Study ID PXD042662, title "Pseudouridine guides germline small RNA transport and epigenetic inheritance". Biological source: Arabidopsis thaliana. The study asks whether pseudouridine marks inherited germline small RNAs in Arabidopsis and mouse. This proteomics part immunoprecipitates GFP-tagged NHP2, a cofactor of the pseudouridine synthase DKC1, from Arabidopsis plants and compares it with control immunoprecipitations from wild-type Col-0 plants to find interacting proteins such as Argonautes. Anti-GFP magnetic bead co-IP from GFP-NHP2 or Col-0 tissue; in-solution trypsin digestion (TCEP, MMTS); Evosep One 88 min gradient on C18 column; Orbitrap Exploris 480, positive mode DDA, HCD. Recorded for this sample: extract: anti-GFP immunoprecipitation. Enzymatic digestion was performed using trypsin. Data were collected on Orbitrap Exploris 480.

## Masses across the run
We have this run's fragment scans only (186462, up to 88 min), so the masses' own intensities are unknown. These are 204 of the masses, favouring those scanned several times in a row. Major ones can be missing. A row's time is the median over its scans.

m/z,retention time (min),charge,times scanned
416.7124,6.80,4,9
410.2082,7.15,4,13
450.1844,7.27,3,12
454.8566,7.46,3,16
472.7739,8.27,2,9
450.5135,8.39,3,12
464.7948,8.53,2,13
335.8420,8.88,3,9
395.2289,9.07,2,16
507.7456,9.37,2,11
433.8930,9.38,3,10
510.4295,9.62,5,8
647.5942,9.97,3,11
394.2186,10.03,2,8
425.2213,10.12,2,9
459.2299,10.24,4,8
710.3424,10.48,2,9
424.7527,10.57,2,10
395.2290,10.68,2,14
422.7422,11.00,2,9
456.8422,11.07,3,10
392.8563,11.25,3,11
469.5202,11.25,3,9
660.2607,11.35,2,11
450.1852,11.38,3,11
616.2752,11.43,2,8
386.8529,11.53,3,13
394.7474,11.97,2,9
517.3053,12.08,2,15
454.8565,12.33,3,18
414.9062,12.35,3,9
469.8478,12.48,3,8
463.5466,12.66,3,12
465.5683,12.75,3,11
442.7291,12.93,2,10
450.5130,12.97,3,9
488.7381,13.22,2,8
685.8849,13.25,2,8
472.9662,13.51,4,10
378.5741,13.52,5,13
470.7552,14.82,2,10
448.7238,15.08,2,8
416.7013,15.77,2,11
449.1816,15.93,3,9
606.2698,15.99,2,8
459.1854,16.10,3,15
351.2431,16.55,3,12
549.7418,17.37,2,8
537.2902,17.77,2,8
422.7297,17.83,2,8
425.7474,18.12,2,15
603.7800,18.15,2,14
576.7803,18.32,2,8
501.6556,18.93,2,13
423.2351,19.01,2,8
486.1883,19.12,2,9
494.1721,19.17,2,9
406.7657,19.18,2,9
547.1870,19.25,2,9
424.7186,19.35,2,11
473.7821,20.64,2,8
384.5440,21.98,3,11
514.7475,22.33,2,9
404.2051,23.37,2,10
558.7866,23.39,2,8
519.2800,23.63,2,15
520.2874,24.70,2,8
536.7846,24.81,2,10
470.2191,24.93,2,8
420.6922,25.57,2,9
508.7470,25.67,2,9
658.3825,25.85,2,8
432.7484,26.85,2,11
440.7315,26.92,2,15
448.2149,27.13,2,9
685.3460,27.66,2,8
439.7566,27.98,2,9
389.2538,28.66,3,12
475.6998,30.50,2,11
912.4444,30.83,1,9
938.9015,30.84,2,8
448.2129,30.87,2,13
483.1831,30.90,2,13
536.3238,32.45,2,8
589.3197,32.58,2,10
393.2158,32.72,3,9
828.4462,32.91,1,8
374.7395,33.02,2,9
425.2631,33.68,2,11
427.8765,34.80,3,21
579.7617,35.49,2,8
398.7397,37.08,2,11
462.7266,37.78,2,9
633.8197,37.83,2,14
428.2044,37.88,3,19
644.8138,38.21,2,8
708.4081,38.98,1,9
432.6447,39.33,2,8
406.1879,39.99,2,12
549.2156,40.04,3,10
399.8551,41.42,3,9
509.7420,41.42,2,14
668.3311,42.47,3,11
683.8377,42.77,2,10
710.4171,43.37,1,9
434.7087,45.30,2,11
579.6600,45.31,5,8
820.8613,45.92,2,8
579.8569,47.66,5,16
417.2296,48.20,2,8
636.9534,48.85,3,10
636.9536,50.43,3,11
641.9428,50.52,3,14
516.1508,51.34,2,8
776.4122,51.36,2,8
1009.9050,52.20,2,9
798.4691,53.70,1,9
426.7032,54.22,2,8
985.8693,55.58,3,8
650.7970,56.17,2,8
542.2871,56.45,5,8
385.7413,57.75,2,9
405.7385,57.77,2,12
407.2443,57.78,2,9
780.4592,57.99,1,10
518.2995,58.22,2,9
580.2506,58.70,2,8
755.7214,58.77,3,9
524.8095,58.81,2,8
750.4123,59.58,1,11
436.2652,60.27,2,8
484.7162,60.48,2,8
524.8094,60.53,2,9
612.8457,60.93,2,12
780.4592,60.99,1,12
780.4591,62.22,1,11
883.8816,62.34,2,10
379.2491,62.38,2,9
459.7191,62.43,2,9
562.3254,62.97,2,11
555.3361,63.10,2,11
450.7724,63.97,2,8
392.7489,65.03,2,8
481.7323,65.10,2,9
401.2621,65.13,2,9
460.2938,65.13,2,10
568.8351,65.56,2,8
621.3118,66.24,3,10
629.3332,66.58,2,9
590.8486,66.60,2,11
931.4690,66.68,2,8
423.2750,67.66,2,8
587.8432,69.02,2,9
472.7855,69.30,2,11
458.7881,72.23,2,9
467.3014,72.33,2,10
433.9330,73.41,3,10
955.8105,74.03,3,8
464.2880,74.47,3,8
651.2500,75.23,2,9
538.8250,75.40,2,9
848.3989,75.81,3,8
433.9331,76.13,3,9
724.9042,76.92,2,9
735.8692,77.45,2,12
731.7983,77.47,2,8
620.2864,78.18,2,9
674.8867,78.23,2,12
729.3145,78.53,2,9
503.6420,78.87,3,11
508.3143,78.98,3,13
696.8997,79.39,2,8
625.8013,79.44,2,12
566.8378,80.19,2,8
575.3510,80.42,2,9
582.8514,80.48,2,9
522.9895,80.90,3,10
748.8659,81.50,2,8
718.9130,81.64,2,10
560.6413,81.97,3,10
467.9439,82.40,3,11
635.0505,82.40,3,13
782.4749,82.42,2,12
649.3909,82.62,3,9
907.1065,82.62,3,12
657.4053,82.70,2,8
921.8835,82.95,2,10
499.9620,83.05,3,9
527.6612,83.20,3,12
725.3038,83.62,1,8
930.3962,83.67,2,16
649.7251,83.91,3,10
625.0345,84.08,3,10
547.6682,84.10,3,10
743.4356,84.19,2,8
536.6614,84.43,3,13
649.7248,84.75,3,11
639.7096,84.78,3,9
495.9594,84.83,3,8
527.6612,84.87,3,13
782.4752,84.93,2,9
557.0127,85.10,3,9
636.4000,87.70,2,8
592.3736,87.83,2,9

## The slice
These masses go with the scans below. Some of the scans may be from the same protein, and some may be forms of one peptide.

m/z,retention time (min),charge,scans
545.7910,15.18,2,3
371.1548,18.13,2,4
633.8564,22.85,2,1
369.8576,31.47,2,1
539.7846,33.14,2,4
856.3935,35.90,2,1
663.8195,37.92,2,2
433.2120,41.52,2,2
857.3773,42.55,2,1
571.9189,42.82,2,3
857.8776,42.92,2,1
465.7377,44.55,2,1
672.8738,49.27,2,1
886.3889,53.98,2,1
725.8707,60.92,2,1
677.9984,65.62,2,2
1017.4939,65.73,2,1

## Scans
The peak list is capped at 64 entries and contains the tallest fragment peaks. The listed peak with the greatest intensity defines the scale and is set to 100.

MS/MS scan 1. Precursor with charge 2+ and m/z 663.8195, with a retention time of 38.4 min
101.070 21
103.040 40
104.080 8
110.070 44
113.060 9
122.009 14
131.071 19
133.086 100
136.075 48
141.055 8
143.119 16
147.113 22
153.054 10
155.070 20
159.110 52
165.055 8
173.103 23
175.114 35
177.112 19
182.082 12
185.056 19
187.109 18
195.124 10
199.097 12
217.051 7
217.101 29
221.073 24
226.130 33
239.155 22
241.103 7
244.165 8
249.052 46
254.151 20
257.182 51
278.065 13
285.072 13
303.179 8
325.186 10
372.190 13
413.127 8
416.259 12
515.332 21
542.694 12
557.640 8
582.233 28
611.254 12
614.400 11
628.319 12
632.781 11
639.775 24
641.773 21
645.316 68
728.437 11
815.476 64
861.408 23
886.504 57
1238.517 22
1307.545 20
Candidate sequences:
1. AGC[Methylthio]YASNVVIQR, 99%
From: Adenosine kinase 1 (ADK1, Q9SF85) (or a close relative)
Peaks accounted for:
a2: 101.070
imm. Y: 136.075
b3: 278.065
y2: 303.179
y3: 416.259
y4: 515.332
y5: 614.400
y6: 728.437
y7: 815.476
y8: 886.504

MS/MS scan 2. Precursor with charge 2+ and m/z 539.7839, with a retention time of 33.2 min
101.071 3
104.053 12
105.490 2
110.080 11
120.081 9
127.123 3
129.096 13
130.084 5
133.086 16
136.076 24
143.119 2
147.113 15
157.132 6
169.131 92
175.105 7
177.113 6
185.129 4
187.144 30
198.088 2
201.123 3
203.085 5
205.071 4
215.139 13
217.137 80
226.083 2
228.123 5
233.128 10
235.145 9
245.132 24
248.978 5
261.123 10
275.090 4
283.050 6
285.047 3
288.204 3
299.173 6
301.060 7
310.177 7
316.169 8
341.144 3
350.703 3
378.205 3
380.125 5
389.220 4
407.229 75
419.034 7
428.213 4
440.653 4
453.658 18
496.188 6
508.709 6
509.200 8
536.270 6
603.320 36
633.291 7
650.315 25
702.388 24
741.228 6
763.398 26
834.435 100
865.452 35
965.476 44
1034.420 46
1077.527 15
Candidate sequences:
1. IMAINEPYK, 99%
From: Threonine--tRNA ligase, chloroplastic/mitochondrial 2 (EMB2761, F4IFC5)
Peaks accounted for:
imm. M: 104.053
imm. Y: 136.076
y1: 147.113
internal-AI-28: 157.132
internal-AI: 185.129
internal-MA: 203.085
a2: 217.137
internal-PY-28: 233.128
b2: 245.132
internal-PY: 261.123
internal-AIN: 299.173
y2: 310.177
b3: 316.169
internal-NEP: 341.144
y3-18: 389.220
y3: 407.229
internal-AINE: 428.213
y4: 536.270
y5-17: 633.291
y5: 650.315
y6: 763.398
y7: 834.435
y8: 965.476

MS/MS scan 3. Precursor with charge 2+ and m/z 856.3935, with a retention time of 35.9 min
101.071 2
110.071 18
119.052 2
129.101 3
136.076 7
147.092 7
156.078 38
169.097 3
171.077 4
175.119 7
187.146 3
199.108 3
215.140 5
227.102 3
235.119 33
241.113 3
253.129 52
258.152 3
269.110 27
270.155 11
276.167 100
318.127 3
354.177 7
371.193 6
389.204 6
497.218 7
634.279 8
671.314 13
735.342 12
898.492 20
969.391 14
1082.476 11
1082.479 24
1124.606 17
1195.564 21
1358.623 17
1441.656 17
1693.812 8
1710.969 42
Candidate sequences:
1. MHVEHGYDLIYTPH, 90%
From: Threonine--tRNA ligase, chloroplastic/mitochondrial 2 (EMB2761, F4IFC5)
Peaks accounted for:
imm. H: 110.071
imm. Y: 136.076
y1: 156.078
internal-TP: 199.108
y2-18: 235.119
a2: 241.113
y2: 253.129
b2: 269.110
y3: 354.177
b4: 497.218
b5: 634.279
b8: 969.391
b9: 1082.476
b10: 1195.564
b11: 1358.623
b12-18: 1441.656

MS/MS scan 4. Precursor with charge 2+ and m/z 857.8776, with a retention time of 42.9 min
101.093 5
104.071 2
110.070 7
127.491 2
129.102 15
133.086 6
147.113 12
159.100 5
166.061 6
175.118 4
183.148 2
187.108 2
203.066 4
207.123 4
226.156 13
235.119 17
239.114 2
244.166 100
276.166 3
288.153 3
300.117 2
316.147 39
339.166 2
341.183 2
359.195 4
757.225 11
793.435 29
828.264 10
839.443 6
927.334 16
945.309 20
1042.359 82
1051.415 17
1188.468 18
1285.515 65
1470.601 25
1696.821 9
Candidate sequences:
1. SDILPHC[Methylthio]EEDAVDPK picked at isotope +1, 99%
From: Chloroplast stem-loop binding protein of 41 kDa b, chloroplastic (CSP41B, Q9SA52)
Peaks accounted for:
imm. H: 110.070
y1-18: 129.102
y1: 147.113
b2: 203.066
internal-PH-28: 207.123
y2-18: 226.156
internal-PH: 235.119
y2: 244.166
a3: 288.153
b3: 316.147
y3-18: 341.183
y3: 359.195
internal-PHC[Methylthio]EED: 757.225
y9: 1051.415
y10: 1188.468
y11: 1285.515
b13: 1470.601

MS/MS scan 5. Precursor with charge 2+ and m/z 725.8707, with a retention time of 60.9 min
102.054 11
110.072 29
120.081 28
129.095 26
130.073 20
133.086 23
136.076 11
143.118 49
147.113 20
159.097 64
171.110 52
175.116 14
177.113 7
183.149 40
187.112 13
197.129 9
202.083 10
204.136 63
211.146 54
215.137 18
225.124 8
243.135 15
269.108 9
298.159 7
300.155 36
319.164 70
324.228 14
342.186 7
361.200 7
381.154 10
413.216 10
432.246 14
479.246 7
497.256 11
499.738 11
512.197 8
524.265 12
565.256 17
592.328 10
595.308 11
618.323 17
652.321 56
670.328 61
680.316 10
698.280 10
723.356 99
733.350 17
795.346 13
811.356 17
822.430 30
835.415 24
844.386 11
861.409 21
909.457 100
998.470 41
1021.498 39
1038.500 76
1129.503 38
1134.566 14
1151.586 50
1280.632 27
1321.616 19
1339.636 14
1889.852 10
Candidate sequences:
1. AVELESVAGAYWR, 99%
From: Threonine--tRNA ligase, chloroplastic/mitochondrial 2 (EMB2761, F4IFC5)
Peaks accounted for:
imm. E: 102.054
imm. Y: 136.076
a2: 143.118
b2: 171.110
y1: 175.116
b3: 300.155
y2: 361.200
y3: 524.265
y4: 595.308
y5: 652.321
y6: 723.356
y7: 822.430
y8: 909.457
y9: 1038.500
y10-17: 1134.566
y10: 1151.586
y11: 1280.632

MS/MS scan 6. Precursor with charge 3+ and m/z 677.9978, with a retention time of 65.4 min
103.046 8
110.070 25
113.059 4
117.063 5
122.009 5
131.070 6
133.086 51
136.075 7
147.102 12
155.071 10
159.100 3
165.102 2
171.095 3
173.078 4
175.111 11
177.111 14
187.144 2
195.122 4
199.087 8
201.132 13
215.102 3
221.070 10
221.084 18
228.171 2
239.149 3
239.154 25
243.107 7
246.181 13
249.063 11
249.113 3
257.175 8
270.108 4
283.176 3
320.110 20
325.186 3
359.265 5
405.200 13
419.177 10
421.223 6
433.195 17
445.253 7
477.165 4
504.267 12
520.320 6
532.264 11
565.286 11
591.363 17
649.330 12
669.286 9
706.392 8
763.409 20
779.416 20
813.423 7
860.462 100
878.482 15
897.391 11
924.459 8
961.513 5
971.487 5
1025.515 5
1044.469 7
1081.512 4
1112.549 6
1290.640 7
Candidate sequences:
1. VC[Methylthio]PSHVLDFQPGDAFVVR, 90%
From: Beta carbonic anhydrase 1, chloroplastic (BCA1, P27140)
Peaks accounted for:
imm. H: 110.070
internal-PGD: 270.108
internal-PSHV: 421.223
y4: 520.320
y5: 591.363
internal-PSHVLD: 649.330
b6: 669.286
y6: 706.392
y7: 763.409
y8: 860.462
b8: 897.391
y9-17: 971.487
b9: 1044.469

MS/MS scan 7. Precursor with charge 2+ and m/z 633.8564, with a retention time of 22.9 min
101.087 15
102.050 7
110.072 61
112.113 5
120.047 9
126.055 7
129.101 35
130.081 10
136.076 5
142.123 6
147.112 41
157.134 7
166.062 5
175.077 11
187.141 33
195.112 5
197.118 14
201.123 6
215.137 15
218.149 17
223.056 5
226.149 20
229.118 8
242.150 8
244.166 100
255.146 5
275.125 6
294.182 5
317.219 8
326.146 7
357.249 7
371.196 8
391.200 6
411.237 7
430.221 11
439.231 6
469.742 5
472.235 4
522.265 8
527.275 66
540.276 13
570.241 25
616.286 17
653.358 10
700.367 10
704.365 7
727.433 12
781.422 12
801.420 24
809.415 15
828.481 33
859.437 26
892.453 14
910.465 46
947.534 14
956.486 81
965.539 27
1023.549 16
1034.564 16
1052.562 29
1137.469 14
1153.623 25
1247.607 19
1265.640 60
Candidate sequences:
1. ITSHTLQELPK, 99%
From: ERBB-3 BINDING PROTEIN 1 (EBP1, Q96327)
Peaks accounted for:
imm. H: 110.072
y1-18: 129.101
y1: 147.112
a2: 187.141
b2: 215.137
internal-LQ: 242.150
y2: 244.166
internal-TSH: 326.146
y3: 357.249
a4: 411.237
b4: 439.231
b5-18: 522.265
b5: 540.276
b6: 653.358
y6: 727.433
b7: 781.422
y7: 828.481
b8-18: 892.453
b8: 910.465
y8-18: 947.534
y8: 965.539
b9: 1023.549
y9-18: 1034.564
y9: 1052.562
y10: 1153.623

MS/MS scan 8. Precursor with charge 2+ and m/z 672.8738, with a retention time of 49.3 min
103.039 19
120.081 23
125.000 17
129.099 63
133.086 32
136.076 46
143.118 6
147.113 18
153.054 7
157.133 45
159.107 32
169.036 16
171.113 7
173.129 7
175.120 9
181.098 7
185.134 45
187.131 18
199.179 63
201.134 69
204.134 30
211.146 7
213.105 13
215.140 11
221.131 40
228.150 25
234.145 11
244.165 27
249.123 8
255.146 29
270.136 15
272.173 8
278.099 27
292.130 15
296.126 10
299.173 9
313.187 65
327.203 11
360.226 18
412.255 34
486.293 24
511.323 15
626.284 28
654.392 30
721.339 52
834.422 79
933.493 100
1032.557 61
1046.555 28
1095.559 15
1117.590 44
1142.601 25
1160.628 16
Candidate sequences:
1. ALQVVLAEC[Methylthio]KPK, 99%
From: ERBB-3 BINDING PROTEIN 1 (EBP1, Q96327)
Peaks accounted for:
y1: 147.113
a2: 157.133
y2: 244.165
b3: 313.187
internal-QVV: 327.203
b4: 412.255
b5: 511.323
y6: 721.339
y7: 834.422
y8: 933.493
y9: 1032.557
y10-18: 1142.601
y10: 1160.628

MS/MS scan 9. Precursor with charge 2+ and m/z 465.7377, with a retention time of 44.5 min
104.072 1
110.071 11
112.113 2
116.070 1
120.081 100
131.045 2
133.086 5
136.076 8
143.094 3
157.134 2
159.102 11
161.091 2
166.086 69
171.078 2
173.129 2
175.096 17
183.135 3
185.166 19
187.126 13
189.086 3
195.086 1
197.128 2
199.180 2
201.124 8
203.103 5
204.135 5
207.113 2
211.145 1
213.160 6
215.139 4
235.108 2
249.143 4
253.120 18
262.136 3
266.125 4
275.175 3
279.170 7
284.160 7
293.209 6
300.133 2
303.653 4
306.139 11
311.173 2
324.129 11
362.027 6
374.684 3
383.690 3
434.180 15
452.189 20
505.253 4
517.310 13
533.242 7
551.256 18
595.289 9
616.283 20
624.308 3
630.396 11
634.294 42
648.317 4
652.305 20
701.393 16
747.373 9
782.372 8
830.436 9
Candidate sequences:
1. EGHQVTLF, 98%
From: Chloroplast stem-loop binding protein of 41 kDa b, chloroplastic (CSP41B, Q9SA52)
Peaks accounted for:
imm. H: 110.071
imm. F: 120.081
y1: 166.086
internal-VT-28: 173.129
internal-GH: 195.086
internal-TL-18: 197.128
internal-VT: 201.124
internal-TL: 215.139
internal-HQ: 266.125
y2: 279.170
b3: 324.129
b7-17(2+): 374.684
b4-18: 434.180
b4: 452.189
b5-18: 533.242
b5: 551.256
a6: 624.308
b6-18: 634.294
b6: 652.305
b7-18: 747.373

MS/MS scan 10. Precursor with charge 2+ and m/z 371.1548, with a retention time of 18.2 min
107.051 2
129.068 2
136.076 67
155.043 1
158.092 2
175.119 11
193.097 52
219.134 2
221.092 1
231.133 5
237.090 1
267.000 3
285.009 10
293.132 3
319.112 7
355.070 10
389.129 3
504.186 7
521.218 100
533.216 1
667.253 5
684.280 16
Candidate sequences: unidentified

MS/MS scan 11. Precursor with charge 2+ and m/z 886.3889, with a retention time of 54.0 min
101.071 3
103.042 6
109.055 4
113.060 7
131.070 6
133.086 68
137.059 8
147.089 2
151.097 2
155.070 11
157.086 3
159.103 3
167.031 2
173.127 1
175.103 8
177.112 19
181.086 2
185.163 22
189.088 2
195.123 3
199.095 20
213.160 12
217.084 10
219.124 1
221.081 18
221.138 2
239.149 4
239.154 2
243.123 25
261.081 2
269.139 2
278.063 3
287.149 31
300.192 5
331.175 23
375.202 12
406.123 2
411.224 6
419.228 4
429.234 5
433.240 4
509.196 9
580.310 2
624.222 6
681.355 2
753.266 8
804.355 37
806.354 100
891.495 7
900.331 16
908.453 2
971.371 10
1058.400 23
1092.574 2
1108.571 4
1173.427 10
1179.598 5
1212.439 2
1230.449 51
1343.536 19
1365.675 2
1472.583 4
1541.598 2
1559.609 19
Candidate sequences:
1. VISELGDSAFEDQC[Methylthio]GR, 99%
From: Beta carbonic anhydrase 1, chloroplastic (BCA1, P27140)
Peaks accounted for:
imm. Q: 101.071
a2: 185.163
b2: 213.160
b3: 300.192
b4-18: 411.224
b4: 429.234
y4: 509.196
y5: 624.222
y6: 753.266
y7: 900.331
y8: 971.371
y9: 1058.400
y10: 1173.427
y11-18: 1212.439
y11: 1230.449
y12: 1343.536
y13: 1472.583
y14-18: 1541.598
y14: 1559.609

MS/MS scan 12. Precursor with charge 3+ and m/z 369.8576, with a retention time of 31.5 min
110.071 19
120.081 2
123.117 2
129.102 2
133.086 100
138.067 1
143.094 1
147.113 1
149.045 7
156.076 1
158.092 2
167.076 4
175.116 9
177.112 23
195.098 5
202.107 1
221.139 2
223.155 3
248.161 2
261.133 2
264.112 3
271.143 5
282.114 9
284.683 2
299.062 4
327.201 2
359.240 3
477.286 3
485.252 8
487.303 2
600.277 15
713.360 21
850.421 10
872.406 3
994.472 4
Candidate sequences:
1. ISGHLDFYR, 99%
From: Threonine--tRNA ligase, chloroplastic/mitochondrial 2 (EMB2761, F4IFC5)
Peaks accounted for:
imm. H: 110.071
imm. F: 120.081
y1-17: 158.092
y1: 175.116
y3: 485.252
y4: 600.277
y5: 713.360
y6: 850.421
y8: 994.472

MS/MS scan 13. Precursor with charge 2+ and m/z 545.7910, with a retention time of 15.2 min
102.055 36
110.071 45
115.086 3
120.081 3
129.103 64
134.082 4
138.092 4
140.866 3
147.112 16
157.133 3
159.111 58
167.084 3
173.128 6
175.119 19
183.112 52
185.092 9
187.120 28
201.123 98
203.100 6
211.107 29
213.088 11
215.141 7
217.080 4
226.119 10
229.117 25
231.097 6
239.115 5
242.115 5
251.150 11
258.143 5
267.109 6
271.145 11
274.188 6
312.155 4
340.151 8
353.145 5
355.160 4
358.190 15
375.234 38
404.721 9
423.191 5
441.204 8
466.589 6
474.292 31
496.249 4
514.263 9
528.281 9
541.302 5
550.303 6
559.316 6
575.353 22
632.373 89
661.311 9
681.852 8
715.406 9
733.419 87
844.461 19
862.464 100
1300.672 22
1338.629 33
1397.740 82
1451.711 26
Candidate sequences:
1. EVETGTVTVR, 99%
From: Threonine--tRNA ligase, chloroplastic/mitochondrial 2 (EMB2761, F4IFC5)
Peaks accounted for:
a1: 102.055
y1: 175.119
a2: 201.123
b2-18: 211.107
internal-ET-18: 213.088
b2: 229.117
internal-ET: 231.097
internal-GTV: 258.143
y2: 274.188
b3-18: 340.151
y3: 375.234
y5: 575.353
y6: 632.373
y7-18: 715.406
y7: 733.419
y8: 862.464

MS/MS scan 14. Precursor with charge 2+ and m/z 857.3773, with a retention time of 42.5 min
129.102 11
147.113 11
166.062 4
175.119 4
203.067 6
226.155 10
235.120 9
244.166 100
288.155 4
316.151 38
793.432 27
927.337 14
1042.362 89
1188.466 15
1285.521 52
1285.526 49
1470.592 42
Candidate sequences:
1. SDILPHC[Methylthio]EEDAVDPK, 90%
From: Chloroplast stem-loop binding protein of 41 kDa b, chloroplastic (CSP41B, Q9SA52)
Peaks accounted for:
y1-18: 129.102
y1: 147.113
b2: 203.067
y2-18: 226.155
internal-PH: 235.120
y2: 244.166
a3: 288.155
b3: 316.151
y10: 1188.466
y11: 1285.521
b13: 1470.592

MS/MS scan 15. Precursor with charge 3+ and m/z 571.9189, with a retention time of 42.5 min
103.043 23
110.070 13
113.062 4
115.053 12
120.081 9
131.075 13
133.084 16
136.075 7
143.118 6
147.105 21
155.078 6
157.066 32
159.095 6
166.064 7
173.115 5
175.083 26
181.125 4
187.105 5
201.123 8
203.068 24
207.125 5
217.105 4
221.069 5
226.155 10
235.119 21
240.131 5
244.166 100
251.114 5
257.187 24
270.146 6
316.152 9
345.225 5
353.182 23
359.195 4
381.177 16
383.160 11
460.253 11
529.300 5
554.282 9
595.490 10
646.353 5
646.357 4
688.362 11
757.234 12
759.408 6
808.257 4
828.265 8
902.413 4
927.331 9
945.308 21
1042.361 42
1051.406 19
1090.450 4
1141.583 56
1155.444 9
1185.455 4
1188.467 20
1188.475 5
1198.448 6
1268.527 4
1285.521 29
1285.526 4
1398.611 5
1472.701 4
Same neutral mass as scan 14, in a different charge state and at about the same time. Recurring here: scan 14's b2, b3, y2, y10 and y11.
Candidate sequences:
1. SDILPHC[Methylthio]EEDAVDPK, 99%
From: Chloroplast stem-loop binding protein of 41 kDa b, chloroplastic (CSP41B, Q9SA52)
Peaks accounted for:
imm. H: 110.070
b2: 203.068
y2-18: 226.155
y2: 244.166
b3: 316.152
y3: 359.195
y5: 529.300
internal-PHC[Methylthio]EED: 757.234
y8: 902.413
y9: 1051.406
b10: 1185.455
y10: 1188.467
y11: 1285.521
y12: 1398.611

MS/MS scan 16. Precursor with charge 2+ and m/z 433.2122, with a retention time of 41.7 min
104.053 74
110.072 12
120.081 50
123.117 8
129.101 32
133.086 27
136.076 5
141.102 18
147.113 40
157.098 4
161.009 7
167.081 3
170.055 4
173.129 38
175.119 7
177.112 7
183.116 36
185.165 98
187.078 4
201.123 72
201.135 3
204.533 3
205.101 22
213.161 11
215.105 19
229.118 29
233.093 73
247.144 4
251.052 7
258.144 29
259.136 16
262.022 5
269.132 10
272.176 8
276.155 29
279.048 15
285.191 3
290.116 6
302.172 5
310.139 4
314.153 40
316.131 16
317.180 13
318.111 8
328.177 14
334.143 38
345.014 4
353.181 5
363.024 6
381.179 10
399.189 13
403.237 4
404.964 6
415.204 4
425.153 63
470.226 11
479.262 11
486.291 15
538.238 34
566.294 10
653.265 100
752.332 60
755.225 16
Candidate sequences:
1. IVDIC[Methylthio]EK, 99%
From: ERBB-3 BINDING PROTEIN 1 (EBP1, Q96327)
Peaks accounted for:
y1-18: 129.101
y1: 147.113
a2: 185.165
b2: 213.161
y2-18: 258.144
y2: 276.155
y3: 425.153
y4: 538.238
y5: 653.265
y6: 752.332

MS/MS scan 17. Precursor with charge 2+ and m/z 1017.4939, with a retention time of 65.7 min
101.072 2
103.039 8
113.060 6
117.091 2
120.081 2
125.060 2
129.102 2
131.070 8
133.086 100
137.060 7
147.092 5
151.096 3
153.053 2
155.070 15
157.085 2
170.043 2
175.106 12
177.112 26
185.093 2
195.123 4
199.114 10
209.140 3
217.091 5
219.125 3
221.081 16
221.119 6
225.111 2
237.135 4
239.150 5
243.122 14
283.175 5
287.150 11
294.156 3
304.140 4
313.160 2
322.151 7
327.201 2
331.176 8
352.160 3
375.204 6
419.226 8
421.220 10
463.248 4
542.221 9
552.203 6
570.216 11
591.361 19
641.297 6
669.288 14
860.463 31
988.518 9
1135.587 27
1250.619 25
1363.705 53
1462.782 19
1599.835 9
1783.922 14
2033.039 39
Candidate sequences:
1. VC[Methylthio]PSHVLDFQPGDAFVVR picked at isotope +2, 99%
From: Beta carbonic anhydrase 1, chloroplastic (BCA1, P27140)
Peaks accounted for:
imm. Q: 101.072
imm. F: 120.081
a2: 221.081
internal-PSH-18: 304.140
internal-PSH: 322.151
internal-PSHV: 421.220
a5: 542.221
b5-18: 552.203
b5: 570.216
y5: 591.361
b6: 669.288
y8: 860.463
y9: 988.518
y10: 1135.587
y11: 1250.619
y12: 1363.705
y13: 1462.782
y14: 1599.835
y16: 1783.922

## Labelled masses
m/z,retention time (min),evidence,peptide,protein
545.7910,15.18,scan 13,EVETGTVTVR,EMB2761
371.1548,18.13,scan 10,not assigned,-
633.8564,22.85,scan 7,ITSHTLQELPK,EBP1
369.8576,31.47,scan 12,ISGHLDFYR,EMB2761
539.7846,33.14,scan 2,IMAINEPYK,EMB2761
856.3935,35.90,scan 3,MHVEHGYDLIYTPH,EMB2761
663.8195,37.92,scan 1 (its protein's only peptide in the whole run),AGC[Methylthio]YASNVVIQR,ADK1 (or a close relative) (rests on one peptide)
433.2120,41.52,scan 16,IVDIC[Methylthio]EK,EBP1
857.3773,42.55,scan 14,SDILPHC[Methylthio]EEDAVDPK,CSP41B
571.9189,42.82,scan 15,SDILPHC[Methylthio]EEDAVDPK,CSP41B
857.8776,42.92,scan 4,SDILPHC[Methylthio]EEDAVDPK picked at isotope +1,CSP41B
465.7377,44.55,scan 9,EGHQVTLF,CSP41B
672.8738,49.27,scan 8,ALQVVLAEC[Methylthio]KPK,EBP1
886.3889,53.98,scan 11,VISELGDSAFEDQC[Methylthio]GR,BCA1
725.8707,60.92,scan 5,AVELESVAGAYWR,EMB2761
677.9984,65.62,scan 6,VC[Methylthio]PSHVLDFQPGDAFVVR,BCA1
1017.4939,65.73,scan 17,VC[Methylthio]PSHVLDFQPGDAFVVR picked at isotope +2,BCA1

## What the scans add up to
- Scans 2, 3, 5, 12 and 13: 5 peptides of Threonine--tRNA ligase, chloroplastic/mitochondrial 2 (EMB2761, F4IFC5). These scans cover residues 158-166, 206-218, 296-309, 318-326 and 612-621 of its 650 residues.
- Scans 4, 9, 14 and 15: 2 peptides of Chloroplast stem-loop binding protein of 41 kDa b, chloroplastic (CSP41B, Q9SA52). These scans cover residues 76-83 and 170-184 of its 378 residues.
- Scans 6, 11 and 17: 2 peptides of Beta carbonic anhydrase 1, chloroplastic (BCA1, P27140). These scans cover residues 172-189 and 264-279 of its 347 residues.
- Scans 7, 8 and 16: 3 peptides of ERBB-3 BINDING PROTEIN 1 (EBP1, Q96327). These scans cover residues 33-44, 47-53 and 330-340 of its 392 residues.